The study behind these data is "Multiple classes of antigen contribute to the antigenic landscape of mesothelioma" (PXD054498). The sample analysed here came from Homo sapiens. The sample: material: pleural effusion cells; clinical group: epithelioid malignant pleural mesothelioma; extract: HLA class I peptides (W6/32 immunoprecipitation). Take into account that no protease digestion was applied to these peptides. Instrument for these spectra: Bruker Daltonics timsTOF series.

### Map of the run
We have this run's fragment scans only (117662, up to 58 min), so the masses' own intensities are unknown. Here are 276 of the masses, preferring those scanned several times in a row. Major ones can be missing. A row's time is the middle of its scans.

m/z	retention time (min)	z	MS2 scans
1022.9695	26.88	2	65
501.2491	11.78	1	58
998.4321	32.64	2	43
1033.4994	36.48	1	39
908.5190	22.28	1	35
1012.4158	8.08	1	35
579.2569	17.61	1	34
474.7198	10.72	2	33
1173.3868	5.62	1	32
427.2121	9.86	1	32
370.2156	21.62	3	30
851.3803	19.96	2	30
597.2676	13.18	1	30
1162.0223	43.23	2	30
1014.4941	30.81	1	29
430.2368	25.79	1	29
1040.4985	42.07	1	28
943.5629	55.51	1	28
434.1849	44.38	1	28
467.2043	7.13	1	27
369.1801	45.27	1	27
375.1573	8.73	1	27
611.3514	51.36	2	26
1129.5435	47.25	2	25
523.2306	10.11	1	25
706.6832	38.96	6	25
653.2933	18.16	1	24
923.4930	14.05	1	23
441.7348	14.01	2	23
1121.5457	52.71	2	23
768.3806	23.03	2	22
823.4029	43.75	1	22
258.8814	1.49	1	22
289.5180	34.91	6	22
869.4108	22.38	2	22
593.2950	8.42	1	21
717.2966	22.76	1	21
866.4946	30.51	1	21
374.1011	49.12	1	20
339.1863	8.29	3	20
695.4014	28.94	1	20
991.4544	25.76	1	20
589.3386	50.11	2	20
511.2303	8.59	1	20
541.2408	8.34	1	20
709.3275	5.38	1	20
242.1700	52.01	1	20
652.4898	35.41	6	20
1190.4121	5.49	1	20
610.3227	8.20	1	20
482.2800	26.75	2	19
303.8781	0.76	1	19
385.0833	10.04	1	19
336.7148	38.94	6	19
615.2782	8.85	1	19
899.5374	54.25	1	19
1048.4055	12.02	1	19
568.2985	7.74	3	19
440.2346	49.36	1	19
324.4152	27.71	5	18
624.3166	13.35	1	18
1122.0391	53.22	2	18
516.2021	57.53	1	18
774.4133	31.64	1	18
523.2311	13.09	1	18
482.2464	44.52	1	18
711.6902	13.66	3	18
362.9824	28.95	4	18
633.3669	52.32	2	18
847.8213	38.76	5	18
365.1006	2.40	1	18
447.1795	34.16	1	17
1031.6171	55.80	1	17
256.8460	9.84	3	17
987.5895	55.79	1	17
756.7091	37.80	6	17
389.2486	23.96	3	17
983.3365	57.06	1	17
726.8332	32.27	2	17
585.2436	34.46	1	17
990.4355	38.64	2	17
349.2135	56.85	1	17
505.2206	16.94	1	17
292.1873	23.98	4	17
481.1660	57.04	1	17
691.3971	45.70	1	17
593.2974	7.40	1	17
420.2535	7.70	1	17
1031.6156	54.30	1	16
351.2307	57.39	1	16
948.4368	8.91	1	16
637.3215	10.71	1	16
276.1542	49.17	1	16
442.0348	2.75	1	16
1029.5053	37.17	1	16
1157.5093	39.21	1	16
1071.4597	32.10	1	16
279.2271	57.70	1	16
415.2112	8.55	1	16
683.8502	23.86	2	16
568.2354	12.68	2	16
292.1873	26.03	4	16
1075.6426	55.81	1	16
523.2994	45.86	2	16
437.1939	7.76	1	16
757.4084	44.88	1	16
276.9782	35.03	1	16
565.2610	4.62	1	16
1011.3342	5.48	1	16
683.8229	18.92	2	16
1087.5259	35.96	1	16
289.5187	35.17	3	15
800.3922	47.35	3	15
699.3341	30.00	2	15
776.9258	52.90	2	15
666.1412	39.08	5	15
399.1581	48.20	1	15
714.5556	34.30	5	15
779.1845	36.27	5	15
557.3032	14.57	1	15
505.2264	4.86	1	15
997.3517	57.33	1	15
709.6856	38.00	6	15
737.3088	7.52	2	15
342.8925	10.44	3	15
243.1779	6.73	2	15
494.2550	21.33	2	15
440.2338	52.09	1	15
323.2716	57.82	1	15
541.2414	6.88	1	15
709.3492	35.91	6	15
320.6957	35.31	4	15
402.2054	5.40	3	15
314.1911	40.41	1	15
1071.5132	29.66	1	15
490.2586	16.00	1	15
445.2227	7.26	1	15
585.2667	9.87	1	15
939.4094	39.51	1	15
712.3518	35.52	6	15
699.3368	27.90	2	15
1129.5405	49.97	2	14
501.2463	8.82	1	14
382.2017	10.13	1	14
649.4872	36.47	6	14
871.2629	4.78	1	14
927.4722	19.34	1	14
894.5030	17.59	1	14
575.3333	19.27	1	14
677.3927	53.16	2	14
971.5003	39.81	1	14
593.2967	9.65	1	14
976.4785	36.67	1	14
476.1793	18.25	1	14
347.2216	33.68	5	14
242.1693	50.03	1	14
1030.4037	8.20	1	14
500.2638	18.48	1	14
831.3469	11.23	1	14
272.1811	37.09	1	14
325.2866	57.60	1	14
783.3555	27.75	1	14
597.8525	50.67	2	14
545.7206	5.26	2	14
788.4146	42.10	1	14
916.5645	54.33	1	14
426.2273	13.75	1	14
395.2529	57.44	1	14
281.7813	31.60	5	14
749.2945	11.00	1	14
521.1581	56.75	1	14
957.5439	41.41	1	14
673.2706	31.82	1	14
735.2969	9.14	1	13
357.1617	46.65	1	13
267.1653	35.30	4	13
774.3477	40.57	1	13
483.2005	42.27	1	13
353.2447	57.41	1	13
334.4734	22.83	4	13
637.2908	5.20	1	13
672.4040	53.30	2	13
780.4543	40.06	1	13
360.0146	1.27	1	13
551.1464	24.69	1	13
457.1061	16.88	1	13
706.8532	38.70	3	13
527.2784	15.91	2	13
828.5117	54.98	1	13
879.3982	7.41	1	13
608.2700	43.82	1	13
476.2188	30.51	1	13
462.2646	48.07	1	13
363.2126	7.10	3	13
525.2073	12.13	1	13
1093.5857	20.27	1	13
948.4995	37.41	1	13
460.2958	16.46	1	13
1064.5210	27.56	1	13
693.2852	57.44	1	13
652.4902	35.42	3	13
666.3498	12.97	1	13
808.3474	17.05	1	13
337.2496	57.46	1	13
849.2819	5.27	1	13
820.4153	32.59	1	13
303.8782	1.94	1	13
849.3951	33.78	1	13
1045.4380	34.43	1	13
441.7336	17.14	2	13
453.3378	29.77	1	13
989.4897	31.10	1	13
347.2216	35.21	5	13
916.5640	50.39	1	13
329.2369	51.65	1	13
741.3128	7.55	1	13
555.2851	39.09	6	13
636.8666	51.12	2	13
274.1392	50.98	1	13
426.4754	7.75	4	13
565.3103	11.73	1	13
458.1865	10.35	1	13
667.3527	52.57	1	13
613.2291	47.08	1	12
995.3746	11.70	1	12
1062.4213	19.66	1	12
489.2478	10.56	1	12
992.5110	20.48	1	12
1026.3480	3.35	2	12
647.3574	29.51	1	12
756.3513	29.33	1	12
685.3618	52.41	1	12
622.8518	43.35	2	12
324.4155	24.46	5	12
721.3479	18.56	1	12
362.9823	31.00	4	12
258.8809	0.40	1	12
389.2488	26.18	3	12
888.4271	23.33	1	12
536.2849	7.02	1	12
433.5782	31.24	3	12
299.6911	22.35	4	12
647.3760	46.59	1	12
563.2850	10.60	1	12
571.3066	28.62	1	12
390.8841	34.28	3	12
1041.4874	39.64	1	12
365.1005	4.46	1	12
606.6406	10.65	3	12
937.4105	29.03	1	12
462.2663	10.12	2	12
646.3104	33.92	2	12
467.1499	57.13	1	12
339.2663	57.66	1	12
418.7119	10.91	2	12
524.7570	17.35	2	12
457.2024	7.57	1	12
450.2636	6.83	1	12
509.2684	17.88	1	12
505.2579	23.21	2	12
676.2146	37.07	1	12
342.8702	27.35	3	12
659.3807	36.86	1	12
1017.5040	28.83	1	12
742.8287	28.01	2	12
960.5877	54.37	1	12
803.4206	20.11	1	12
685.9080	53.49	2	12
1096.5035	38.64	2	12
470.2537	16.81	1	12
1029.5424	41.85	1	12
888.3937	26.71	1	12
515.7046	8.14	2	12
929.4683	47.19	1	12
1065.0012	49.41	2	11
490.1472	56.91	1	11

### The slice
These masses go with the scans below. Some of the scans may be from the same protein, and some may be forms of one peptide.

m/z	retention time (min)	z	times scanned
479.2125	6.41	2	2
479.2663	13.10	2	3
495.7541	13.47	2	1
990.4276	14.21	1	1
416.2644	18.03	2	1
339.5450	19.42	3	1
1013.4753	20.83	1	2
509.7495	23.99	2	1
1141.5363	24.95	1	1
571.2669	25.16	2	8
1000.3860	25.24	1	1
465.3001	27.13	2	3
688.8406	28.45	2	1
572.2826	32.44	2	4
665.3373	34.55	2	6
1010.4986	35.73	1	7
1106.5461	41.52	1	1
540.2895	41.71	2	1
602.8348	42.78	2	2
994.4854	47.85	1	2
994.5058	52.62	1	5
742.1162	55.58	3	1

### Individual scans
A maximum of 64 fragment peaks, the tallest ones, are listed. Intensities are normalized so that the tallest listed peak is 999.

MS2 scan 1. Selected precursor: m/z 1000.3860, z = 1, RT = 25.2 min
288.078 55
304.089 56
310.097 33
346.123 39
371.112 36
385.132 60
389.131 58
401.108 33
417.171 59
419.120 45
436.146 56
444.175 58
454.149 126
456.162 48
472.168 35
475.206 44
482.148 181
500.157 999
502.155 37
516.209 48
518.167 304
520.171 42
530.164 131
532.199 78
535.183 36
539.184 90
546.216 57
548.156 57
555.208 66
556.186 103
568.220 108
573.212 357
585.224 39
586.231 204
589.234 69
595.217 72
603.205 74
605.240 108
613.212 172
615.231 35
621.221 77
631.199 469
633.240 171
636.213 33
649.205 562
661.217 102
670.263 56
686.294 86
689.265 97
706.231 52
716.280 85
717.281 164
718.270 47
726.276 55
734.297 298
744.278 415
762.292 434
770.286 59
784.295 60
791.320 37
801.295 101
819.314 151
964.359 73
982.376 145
Fragment ions: 770.286 -> y7, 346.123 -> b3, 518.167 -> b5, 649.205 -> b6, 762.292 -> b7, 819.314 -> b8, 385.132 -> b4-H2O, 500.157 -> b5-H2O, 631.199 -> b6-H2O, 744.278 -> b7-H2O, 801.295 -> b8-H2O, 621.221 -> a6, 734.297 -> a7, 791.320 -> a8, 982.376 -> prec-H2O, 288.078 -> internal DGD, 304.089 -> internal GDM, 389.131 -> internal TDGD, 417.171 -> internal GDML, 419.120 -> internal DGDM
Putative peptide: ETDGDMLGY, high

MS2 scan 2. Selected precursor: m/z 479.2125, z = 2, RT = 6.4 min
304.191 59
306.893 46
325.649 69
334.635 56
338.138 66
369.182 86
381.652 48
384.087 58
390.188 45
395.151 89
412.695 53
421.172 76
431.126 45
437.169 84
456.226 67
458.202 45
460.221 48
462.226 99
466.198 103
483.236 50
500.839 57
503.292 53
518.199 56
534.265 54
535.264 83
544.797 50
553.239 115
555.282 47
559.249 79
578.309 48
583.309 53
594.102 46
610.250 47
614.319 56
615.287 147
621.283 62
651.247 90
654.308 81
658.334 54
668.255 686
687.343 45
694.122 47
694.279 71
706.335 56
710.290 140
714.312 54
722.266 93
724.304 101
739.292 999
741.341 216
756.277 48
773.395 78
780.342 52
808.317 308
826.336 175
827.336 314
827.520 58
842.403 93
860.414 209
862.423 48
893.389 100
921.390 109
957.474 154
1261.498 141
Fragment ions: 654.308 -> y6, 741.341 -> y7, 739.292 -> b7, 826.336 -> b8, 724.304 -> y7-NH3, 722.266 -> b7-NH3, 808.317 -> b8-H2O
Putative peptide: SESSPNHSL, medium

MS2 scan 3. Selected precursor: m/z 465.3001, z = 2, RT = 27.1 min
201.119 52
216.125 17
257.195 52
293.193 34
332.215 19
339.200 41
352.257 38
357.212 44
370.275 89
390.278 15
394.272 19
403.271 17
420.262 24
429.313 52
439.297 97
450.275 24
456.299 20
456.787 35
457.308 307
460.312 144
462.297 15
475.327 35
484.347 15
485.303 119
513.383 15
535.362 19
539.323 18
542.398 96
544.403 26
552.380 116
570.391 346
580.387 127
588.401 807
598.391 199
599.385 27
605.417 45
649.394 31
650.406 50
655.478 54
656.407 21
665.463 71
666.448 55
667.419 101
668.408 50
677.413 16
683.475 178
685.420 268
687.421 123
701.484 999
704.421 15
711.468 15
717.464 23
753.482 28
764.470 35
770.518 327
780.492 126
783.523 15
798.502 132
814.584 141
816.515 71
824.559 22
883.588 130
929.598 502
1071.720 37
Fragment ions: 332.215 -> y3, 460.312 -> y4, 588.401 -> y5, 701.484 -> y6, 814.584 -> y7, 598.391 -> b5, 685.420 -> b6, 798.502 -> b7, 570.391 -> y5-H2O, 683.475 -> y6-H2O, 580.387 -> b5-H2O, 667.419 -> b6-H2O, 668.408 -> b6-NH3, 780.492 -> b7-H2O, 201.119 -> a2, 770.518 -> a7, 456.299 -> prec-H2O^2, 456.787 -> prec-NH3^2, 929.598 -> prec, 257.195 -> internal KK, 370.275 -> internal IKK, 457.308 -> internal IKKS, 599.385 -> b5 13C
Putative peptide: DLIKKSLL, fairly high or LDKLKISL, very low

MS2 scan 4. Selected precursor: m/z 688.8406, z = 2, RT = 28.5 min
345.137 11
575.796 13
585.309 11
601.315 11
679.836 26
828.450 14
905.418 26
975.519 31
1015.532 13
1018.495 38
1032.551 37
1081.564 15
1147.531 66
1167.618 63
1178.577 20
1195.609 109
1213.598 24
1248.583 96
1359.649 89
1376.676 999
Fragment ions: 345.137 -> y2, 905.418 -> y7, 1018.495 -> y8, 1147.531 -> y9, 1248.583 -> y10, 601.315 -> b5, 828.450 -> b7, 975.519 -> b8, 1032.551 -> b9, 1195.609 -> b10, 1015.532 -> b9-NH3, 1178.577 -> b10-NH3, 1167.618 -> a10, 679.836 -> prec-H2O^2, 1376.676 -> prec
Putative peptide: KTELERAFGYY, high

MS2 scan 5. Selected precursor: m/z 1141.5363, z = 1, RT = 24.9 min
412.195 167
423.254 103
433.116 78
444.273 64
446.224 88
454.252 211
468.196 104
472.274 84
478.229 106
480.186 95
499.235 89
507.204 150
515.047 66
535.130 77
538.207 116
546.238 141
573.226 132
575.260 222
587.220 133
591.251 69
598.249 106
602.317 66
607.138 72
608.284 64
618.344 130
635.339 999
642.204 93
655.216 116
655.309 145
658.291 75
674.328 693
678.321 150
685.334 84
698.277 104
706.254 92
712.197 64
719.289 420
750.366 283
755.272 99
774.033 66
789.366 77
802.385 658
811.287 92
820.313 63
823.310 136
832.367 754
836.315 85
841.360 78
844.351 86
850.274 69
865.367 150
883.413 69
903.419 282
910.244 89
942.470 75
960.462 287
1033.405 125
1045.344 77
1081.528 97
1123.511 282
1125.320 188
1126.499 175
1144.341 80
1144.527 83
Fragment ions: 423.254 -> y3, 635.339 -> y5, 750.366 -> y6, 865.367 -> y7, 507.204 -> b4, 719.289 -> b6, 832.367 -> b7, 960.462 -> b8, 942.470 -> b8-H2O, 1123.511 -> prec-H2O
Putative peptide: YLDDPDLKY, high

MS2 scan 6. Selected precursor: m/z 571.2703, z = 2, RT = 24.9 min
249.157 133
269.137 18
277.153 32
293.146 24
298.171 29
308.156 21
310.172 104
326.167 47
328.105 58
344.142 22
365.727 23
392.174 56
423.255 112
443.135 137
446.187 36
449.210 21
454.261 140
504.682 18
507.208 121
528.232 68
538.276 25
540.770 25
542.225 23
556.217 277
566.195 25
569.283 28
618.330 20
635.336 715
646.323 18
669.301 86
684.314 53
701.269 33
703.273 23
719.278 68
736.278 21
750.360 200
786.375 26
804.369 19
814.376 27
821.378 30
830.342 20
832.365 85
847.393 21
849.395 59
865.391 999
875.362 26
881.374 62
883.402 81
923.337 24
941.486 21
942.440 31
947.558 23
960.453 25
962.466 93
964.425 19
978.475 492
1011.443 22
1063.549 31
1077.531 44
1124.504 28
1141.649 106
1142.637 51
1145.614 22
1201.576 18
Same neutral mass as scan 5, at another charge and at about the same time. The peaks in common include scan 5's b4, b6, b7, b8, y3, y5 and y6.
Fragment ions: 310.172 -> y2, 423.255 -> y3, 538.276 -> y4, 635.336 -> y5, 750.360 -> y6, 865.391 -> y7, 978.475 -> y8, 277.153 -> b2, 392.174 -> b3, 507.208 -> b4, 719.278 -> b6, 832.365 -> b7, 960.453 -> b8, 293.146 -> y2-NH3, 847.393 -> y7-H2O, 701.269 -> b6-H2O, 814.376 -> b7-H2O, 942.440 -> b8-H2O, 249.157 -> a2, 804.369 -> a7, 326.167 -> internal PDL, 328.105 -> internal DDP, 344.142 -> internal LDD, 443.135 -> internal DDPD, 454.261 -> internal PDLK
Putative peptide: YLDDPDLKY, high

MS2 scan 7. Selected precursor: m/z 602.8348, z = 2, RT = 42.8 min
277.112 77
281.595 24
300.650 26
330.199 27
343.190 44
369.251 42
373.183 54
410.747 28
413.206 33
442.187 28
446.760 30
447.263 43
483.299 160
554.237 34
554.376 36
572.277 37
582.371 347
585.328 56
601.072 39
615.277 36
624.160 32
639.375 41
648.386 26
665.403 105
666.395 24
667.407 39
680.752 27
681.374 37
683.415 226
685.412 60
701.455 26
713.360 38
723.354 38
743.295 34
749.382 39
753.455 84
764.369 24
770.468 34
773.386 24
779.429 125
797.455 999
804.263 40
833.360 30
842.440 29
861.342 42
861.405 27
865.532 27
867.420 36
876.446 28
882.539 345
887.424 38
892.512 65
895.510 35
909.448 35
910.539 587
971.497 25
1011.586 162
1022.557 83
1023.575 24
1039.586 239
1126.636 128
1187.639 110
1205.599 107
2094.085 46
Fragment ions: 483.299 -> b4, 582.371 -> b5, 683.415 -> b6, 797.455 -> b7, 910.539 -> b8, 1039.586 -> b9, 277.112 -> y2-H2O, 665.403 -> b6-H2O, 447.263 -> b8-NH3^2, 1022.557 -> b9-NH3, 554.376 -> a5, 882.539 -> a8, 1011.586 -> a9, 666.395 -> b6-H2O 13C, 1023.575 -> b9-NH3 13C
Putative peptide: RVLNVTNLEF, high

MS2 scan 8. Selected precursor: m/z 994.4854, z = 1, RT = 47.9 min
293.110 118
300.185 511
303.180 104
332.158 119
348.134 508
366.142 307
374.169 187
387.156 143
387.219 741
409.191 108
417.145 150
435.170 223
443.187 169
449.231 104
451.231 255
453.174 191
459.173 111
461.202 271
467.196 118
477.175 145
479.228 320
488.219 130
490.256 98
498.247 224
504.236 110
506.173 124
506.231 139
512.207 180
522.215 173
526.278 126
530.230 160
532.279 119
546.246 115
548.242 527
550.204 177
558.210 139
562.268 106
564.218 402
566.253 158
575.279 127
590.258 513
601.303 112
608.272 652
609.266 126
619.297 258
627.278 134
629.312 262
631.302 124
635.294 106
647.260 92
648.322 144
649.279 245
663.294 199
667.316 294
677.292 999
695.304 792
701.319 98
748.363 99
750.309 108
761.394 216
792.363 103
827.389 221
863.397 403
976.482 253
Fragment ions: 300.185 -> y3, 387.219 -> y4, 366.142 -> b3, 479.228 -> b4, 608.272 -> b5, 695.304 -> b6, 792.363 -> b7, 863.397 -> b8, 498.247 -> y5-H2O, 461.202 -> b4-H2O, 590.258 -> b5-H2O, 677.292 -> b6-H2O, 451.231 -> a4, 667.316 -> a6, 976.482 -> prec-H2O, 332.158 -> internal SML, 374.169 -> internal MLE, 609.266 -> b5 13C
Putative peptide: FSMLESPAL, high

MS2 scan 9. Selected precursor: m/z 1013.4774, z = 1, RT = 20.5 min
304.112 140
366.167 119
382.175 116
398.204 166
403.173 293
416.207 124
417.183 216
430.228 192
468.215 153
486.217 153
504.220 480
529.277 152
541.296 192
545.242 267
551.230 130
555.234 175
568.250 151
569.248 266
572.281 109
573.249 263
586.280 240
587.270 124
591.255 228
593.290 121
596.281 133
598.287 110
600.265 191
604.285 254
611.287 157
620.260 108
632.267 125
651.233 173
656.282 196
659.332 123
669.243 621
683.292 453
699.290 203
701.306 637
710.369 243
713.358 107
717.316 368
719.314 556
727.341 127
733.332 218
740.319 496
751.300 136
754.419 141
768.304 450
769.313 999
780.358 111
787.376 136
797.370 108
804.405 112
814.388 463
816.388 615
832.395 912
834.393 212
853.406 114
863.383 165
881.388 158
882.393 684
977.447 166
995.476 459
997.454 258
Fragment ions: 611.287 -> y5, 710.369 -> y6, 304.112 -> b3, 403.173 -> b4, 504.220 -> b5, 591.255 -> b6, 719.314 -> b7, 832.395 -> b8, 593.290 -> y5-H2O, 486.217 -> b5-H2O, 573.249 -> b6-H2O, 701.306 -> b7-H2O, 814.388 -> b8-H2O, 804.405 -> a8, 995.476 -> prec-H2O, 416.207 -> internal VTSQ, 430.228 -> internal TSQL
Putative peptide: SSEVTSQLY, high

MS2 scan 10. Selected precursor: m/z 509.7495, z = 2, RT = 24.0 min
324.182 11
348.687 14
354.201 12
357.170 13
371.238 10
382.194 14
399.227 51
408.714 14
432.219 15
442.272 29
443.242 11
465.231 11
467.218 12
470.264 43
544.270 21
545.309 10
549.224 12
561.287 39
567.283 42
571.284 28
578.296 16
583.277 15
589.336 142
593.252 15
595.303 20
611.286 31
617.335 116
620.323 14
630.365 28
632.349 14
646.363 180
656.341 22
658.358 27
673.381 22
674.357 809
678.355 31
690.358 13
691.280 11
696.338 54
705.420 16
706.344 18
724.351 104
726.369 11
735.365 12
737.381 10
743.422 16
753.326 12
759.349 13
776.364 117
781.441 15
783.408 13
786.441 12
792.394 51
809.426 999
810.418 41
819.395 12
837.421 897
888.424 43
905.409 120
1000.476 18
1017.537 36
Relative to scan 4, this peptide measures about 358.18 Da lighter. Recurring here: that scan's y7. Shifted by that mass: scan 4's b7 to 470.264 (b4 here), b8 to 617.335 (b5 here), b9 to 674.357 (b6 here), b10 to 837.421 (b7 here).
Fragment ions: 549.224 -> y4, 776.364 -> y6, 905.409 -> y7, 399.227 -> b3, 470.264 -> b4, 617.335 -> b5, 674.357 -> b6, 837.421 -> b7, 759.349 -> y6-NH3, 382.194 -> b3-NH3, 656.341 -> b6-H2O, 819.395 -> b7-H2O, 371.238 -> a3, 442.272 -> a4, 589.336 -> a5, 646.363 -> a6, 809.426 -> a7, 810.418 -> a7 13C
Putative peptide: LERAFGYY, high

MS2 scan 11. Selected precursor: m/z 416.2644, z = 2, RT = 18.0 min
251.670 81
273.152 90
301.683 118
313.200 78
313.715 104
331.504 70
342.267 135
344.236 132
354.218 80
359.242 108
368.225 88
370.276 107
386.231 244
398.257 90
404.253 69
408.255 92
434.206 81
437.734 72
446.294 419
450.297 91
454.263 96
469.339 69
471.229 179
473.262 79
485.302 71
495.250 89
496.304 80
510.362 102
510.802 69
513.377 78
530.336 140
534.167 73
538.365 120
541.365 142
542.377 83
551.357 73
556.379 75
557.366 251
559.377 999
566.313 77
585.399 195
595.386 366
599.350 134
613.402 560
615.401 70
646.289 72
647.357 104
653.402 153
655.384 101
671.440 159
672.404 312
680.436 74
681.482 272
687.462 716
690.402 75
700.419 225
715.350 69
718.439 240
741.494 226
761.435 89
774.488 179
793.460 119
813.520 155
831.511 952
Fragment ions: 446.294 -> y4, 559.377 -> y5, 687.462 -> y6, 344.236 -> y6^2, 774.488 -> y7, 273.152 -> b3, 386.231 -> b4, 613.402 -> b6, 700.419 -> b7, 541.365 -> y5-H2O, 368.225 -> b4-H2O, 496.304 -> b5-H2O, 595.386 -> b6-H2O, 585.399 -> a6, 831.511 -> prec, 370.276 -> internal KLK, 469.339 -> internal KLKV, 542.377 -> y5-H2O 13C
Putative peptide: GSKLKVSL, high

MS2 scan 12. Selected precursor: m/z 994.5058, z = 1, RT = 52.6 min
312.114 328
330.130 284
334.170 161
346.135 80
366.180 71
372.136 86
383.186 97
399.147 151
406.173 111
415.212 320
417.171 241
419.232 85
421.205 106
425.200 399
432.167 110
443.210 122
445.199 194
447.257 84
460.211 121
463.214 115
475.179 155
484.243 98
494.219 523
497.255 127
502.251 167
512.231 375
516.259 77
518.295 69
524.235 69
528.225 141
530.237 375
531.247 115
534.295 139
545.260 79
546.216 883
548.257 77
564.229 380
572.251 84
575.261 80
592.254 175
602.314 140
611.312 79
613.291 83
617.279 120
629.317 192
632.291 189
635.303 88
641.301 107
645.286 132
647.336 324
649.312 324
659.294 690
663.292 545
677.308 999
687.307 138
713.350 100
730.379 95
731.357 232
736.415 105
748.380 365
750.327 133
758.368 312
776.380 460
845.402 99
Fragment ions: 736.415 -> y7, 330.130 -> b3, 443.210 -> b4, 530.237 -> b5, 677.308 -> b6, 776.380 -> b7, 447.257 -> y4-H2O, 534.295 -> y5-H2O, 425.200 -> b4-H2O, 512.231 -> b5-H2O, 659.294 -> b6-H2O, 758.368 -> b7-H2O, 845.402 -> b8-H2O, 415.212 -> a4, 502.251 -> a5, 649.312 -> a6, 748.380 -> a7, 334.170 -> internal SFV, 419.232 -> internal ALSF, 421.205 -> internal SFVS, 531.247 -> b5 13C
Putative peptide: EEALSFVSL, high

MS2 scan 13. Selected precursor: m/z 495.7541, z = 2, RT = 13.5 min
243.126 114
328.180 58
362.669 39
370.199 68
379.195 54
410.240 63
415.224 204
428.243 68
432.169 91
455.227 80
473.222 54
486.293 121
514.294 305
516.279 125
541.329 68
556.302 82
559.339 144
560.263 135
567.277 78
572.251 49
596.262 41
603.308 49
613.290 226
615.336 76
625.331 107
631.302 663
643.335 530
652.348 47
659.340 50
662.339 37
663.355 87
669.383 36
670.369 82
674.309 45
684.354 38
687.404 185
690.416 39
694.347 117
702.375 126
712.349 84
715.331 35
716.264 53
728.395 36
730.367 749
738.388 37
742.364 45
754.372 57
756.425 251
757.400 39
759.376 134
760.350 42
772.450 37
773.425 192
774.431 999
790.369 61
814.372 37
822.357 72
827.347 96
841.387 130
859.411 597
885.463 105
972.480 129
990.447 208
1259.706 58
Fragment ions: 559.339 -> y5, 687.404 -> y6, 774.431 -> y7, 432.169 -> b4, 560.263 -> b5, 631.302 -> b6, 730.367 -> b7, 859.411 -> b8, 541.329 -> y5-H2O, 669.383 -> y6-H2O, 670.369 -> y6-NH3, 756.425 -> y7-H2O, 757.400 -> y7-NH3, 885.463 -> y8-H2O, 613.290 -> b6-H2O, 603.308 -> a6, 702.375 -> a7, 415.224 -> internal SQKA, 428.243 -> internal KAVE
Putative peptide: SESQKAVEL, high

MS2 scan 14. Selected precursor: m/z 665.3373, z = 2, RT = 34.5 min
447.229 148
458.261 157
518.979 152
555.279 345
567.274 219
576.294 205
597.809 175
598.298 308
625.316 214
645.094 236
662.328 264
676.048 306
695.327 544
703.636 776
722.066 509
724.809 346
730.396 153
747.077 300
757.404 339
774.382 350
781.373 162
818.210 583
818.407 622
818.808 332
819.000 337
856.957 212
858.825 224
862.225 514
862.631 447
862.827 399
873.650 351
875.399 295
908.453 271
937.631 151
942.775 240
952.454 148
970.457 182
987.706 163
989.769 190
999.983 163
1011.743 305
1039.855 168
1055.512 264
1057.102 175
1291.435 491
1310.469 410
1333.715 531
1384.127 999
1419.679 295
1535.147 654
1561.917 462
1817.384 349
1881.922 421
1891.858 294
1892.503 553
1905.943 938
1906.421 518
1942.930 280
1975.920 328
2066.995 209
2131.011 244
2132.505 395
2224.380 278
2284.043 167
Fragment ions: none
Putative peptide: no reliable match

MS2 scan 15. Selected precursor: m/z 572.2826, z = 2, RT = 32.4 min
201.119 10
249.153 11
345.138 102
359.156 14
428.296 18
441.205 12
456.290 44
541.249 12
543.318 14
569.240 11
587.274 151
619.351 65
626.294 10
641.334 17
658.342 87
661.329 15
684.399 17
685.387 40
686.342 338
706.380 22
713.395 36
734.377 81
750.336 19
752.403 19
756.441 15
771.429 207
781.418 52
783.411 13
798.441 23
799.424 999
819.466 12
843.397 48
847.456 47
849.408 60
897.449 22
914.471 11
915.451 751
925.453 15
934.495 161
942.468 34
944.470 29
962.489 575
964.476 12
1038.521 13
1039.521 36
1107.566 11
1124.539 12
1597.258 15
Fragment ions: 345.138 -> y2, 713.395 -> y5, 915.451 -> y7, 587.274 -> b5, 686.342 -> b6, 799.424 -> b7, 962.489 -> b8, 897.449 -> y7-H2O, 781.418 -> b7-H2O, 944.470 -> b8-H2O, 201.119 -> a2, 658.342 -> a6, 771.429 -> a7, 934.495 -> a8, 456.290 -> internal SRVL
Putative peptide: DLDSRVLYY, high

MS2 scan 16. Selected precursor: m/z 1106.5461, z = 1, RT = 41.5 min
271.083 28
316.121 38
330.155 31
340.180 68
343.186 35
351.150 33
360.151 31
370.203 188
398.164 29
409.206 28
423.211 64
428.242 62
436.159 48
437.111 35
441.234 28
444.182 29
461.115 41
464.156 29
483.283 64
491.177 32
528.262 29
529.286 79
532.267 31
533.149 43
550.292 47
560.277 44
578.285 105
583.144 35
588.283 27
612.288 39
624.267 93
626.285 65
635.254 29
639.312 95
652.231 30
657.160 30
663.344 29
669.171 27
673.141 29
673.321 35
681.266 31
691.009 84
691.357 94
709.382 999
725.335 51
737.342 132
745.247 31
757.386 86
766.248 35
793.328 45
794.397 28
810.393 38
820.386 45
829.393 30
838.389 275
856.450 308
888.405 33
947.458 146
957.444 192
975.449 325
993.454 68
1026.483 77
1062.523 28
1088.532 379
Fragment ions: 370.203 -> y3, 483.283 -> y4, 709.382 -> y6, 856.450 -> y7, 398.164 -> b3, 624.267 -> b5, 737.342 -> b6, 838.389 -> b7, 975.449 -> b8, 691.357 -> y6-H2O, 820.386 -> b7-H2O, 957.444 -> b8-H2O, 810.393 -> a7, 947.458 -> a8, 1088.532 -> prec-H2O, 340.180 -> internal PEI, 441.234 -> internal PEIT, 578.285 -> internal PEITH
Putative peptide: SYFPEITHI, high

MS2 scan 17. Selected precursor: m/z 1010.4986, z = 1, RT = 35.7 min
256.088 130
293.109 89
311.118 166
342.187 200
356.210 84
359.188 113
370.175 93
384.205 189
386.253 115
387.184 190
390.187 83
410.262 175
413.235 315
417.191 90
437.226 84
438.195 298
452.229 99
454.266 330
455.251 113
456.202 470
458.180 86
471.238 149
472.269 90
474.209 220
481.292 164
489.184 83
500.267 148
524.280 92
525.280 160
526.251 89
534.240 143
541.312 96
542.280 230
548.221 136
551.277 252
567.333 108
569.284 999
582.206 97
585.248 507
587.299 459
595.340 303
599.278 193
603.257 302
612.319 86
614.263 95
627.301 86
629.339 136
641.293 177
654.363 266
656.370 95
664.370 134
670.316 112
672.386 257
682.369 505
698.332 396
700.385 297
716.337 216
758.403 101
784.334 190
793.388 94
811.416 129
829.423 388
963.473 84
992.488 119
Fragment ions: 311.118 -> y2, 784.334 -> y7, 413.235 -> b4, 500.267 -> b5, 587.299 -> b6, 700.385 -> b7, 829.423 -> b8, 293.109 -> y2-H2O, 569.284 -> b6-H2O, 682.369 -> b7-H2O, 811.416 -> b8-H2O, 472.269 -> a5, 672.386 -> a7, 992.488 -> prec-H2O, 359.188 -> internal ASSL, 387.184 -> internal LDAS, 417.191 -> internal SSLE
Putative peptide: LLDASSLEY, high

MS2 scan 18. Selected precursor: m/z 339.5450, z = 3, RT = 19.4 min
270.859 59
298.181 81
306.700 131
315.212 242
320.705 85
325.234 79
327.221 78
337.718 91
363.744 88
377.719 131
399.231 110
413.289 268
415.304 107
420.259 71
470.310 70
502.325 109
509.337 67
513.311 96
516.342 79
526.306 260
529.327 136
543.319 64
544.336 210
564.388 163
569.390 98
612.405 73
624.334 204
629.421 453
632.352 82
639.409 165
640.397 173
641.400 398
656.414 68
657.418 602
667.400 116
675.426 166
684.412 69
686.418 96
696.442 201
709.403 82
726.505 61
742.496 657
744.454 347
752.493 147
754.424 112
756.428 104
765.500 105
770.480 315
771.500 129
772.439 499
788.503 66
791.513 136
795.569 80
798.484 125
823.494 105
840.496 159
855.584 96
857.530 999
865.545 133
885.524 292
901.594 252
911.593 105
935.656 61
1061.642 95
Fragment ions: none
Putative peptide: none found

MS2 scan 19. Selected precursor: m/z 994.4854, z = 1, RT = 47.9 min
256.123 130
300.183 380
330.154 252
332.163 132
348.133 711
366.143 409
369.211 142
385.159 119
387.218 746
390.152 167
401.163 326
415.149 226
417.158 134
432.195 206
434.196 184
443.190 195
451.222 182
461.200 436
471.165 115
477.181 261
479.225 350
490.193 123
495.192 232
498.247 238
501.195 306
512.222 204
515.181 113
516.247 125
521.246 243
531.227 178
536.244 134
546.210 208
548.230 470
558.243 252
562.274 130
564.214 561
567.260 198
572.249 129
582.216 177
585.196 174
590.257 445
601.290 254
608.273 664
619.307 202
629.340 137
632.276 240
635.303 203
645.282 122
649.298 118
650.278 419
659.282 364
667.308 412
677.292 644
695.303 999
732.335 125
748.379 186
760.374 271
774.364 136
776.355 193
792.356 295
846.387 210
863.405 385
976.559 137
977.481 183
The same precursor as scan 8 and at about the same time. Recurring here: that scan's b3, b4, b5, b6, b7, b8, y3 and y4.
Fragment ions: 300.183 -> y3, 387.218 -> y4, 516.247 -> y5, 629.340 -> y6, 760.374 -> y7, 366.143 -> b3, 479.225 -> b4, 608.273 -> b5, 695.303 -> b6, 792.356 -> b7, 863.405 -> b8, 369.211 -> y4-H2O, 498.247 -> y5-H2O, 461.200 -> b4-H2O, 590.257 -> b5-H2O, 677.292 -> b6-H2O, 774.364 -> b7-H2O, 667.308 -> a6, 977.481 -> prec-NH3, 256.123 -> internal SPA, 332.163 -> internal SML
Putative peptide: FSMLESPAL, high

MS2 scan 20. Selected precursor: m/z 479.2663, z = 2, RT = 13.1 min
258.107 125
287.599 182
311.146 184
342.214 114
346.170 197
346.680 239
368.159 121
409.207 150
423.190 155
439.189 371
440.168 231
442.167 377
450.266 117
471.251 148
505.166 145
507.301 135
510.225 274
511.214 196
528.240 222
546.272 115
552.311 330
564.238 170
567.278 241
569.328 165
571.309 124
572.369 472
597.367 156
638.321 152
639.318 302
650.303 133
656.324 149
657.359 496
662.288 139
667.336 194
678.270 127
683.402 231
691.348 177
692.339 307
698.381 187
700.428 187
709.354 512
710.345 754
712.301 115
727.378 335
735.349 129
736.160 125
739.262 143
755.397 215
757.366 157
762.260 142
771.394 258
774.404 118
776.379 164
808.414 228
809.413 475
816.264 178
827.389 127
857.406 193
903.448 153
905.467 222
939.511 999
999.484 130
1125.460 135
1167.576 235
Fragment ions: 572.369 -> y6, 700.428 -> y7, 258.107 -> b2, 528.240 -> b5, 656.324 -> b6, 727.378 -> b7, 683.402 -> y7-NH3, 342.214 -> y7-NH3^2, 368.159 -> b3-H2O, 439.189 -> b4-H2O, 440.168 -> b4-NH3, 510.225 -> b5-H2O, 511.214 -> b5-NH3, 638.321 -> b6-H2O, 639.318 -> b6-NH3, 709.354 -> b7-H2O, 710.345 -> b7-NH3, 808.414 -> b8-H2O, 809.413 -> b8-NH3
Putative peptide: QEQAAKAVL, high

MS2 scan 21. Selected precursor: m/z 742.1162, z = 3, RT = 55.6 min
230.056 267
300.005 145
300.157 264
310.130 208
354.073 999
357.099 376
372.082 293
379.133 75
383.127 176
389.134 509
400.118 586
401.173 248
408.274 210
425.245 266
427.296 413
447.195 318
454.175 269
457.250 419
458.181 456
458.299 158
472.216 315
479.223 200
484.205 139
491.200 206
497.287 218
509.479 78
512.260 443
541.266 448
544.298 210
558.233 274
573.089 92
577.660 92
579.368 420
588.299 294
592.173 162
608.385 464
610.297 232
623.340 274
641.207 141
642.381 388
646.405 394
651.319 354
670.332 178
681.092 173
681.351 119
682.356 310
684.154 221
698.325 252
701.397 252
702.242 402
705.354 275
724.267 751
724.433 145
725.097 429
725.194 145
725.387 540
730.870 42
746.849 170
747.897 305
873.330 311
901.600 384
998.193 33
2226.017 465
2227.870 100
Fragment ions: none
Putative peptide: none found

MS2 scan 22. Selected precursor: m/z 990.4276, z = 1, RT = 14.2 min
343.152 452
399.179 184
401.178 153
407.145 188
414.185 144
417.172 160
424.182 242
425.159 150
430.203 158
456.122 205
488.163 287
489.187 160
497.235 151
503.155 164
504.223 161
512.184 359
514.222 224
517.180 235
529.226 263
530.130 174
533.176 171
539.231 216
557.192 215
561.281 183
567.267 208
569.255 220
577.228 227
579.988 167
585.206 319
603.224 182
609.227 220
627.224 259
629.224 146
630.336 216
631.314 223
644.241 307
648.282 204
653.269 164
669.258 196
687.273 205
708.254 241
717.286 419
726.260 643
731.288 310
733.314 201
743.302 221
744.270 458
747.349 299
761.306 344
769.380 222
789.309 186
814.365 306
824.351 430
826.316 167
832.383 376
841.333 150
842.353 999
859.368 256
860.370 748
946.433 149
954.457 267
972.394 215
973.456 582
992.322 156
Fragment ions: 577.228 -> y5, 648.282 -> y6, 747.349 -> y7, 343.152 -> b3, 414.185 -> b4, 529.226 -> b5, 644.241 -> b6, 731.288 -> b7, 859.368 -> b8, 512.184 -> b5-NH3, 627.224 -> b6-NH3, 841.333 -> b8-H2O, 972.394 -> prec-H2O
Putative peptide: NEVADDSQL, high

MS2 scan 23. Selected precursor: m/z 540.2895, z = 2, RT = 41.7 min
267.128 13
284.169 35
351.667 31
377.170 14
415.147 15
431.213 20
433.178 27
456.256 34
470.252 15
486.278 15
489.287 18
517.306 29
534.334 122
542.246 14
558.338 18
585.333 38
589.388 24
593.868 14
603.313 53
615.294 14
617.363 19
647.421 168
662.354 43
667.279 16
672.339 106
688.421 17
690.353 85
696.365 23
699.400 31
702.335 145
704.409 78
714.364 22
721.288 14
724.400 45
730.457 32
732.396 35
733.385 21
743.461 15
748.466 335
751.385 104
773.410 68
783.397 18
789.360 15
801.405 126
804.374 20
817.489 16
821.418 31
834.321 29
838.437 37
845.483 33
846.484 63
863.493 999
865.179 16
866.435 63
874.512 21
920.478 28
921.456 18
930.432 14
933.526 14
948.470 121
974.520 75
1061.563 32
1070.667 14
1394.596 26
Fragment ions: 534.334 -> y4, 647.421 -> y5, 748.466 -> y6, 863.493 -> y7, 702.335 -> b6, 351.667 -> b6^2, 801.405 -> b7, 948.470 -> b8, 517.306 -> y4-NH3, 730.457 -> y6-H2O, 845.483 -> y7-H2O, 974.520 -> y8-H2O, 415.147 -> b4-H2O, 783.397 -> b7-H2O, 773.410 -> a7, 920.478 -> a8
Putative peptide: SEDTIRVFL, high

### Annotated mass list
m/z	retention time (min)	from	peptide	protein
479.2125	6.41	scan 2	SESSPNHSL (uncertain)	KIDINS220, if the peptide is right
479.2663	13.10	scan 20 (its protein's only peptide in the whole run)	QEQAAKAVL	GNL3L (rests on one peptide)
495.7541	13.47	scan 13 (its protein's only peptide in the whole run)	SESQKAVEL	CHAMP1 (rests on one peptide)
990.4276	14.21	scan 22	NEVADDSQL	KIDINS220
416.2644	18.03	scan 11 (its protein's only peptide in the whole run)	GSKLKVSL	EWSR1 (rests on one peptide)
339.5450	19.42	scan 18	no label	-
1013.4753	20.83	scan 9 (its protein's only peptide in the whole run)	SSEVTSQLY	CNTROB (rests on one peptide)
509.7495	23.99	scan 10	LERAFGYY	SRSF3
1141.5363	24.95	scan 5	YLDDPDLKY	DNMT1
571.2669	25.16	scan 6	YLDDPDLKY	DNMT1
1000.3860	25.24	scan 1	ETDGDMLGY	KIDINS220
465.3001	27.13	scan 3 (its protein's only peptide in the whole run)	DLIKKSLL	LIG4 (rests on one peptide)
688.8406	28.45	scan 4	KTELERAFGYY	SRSF3
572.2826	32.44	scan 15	DLDSRVLYY	DNMT1
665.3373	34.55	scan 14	no label	-
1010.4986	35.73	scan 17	LLDASSLEY	JAK1
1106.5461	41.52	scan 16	SYFPEITHI	JAK1
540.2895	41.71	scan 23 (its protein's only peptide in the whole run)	SEDTIRVFL	ULK2 (rests on one peptide)
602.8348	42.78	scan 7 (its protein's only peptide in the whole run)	RVLNVTNLEF	PHF2 (rests on one peptide)
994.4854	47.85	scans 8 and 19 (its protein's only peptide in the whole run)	FSMLESPAL	NUP153 (rests on one peptide)
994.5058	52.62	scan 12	EEALSFVSL	JAK1
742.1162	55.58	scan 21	no label	-

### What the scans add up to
- Scans 1 and 22: 2 peptides of Kinase D-interacting substrate of 220 kDa (KIDINS220, Q9ULH0). These scans cover residues 432-440 and 1601-1609 of its 1771 residues. Scan 2 may belong here too.
- Scans 4 and 10: 2 peptides of Serine/arginine-rich splicing factor 3 (SRSF3, P84103). These scans cover residues 23-33 of its 164 residues.
- Scans 5, 6 and 15: 2 peptides of DNA (cytosine-5)-methyltransferase 1 (DNMT1, P26358). These scans cover residues 359-367 and 916-924 of its 1616 residues.
- Scans 12, 16 and 17: 3 peptides of Tyrosine-protein kinase JAK1 (JAK1, P23458). These scans cover residues 149-157, 367-375 and 400-408 of its 1154 residues.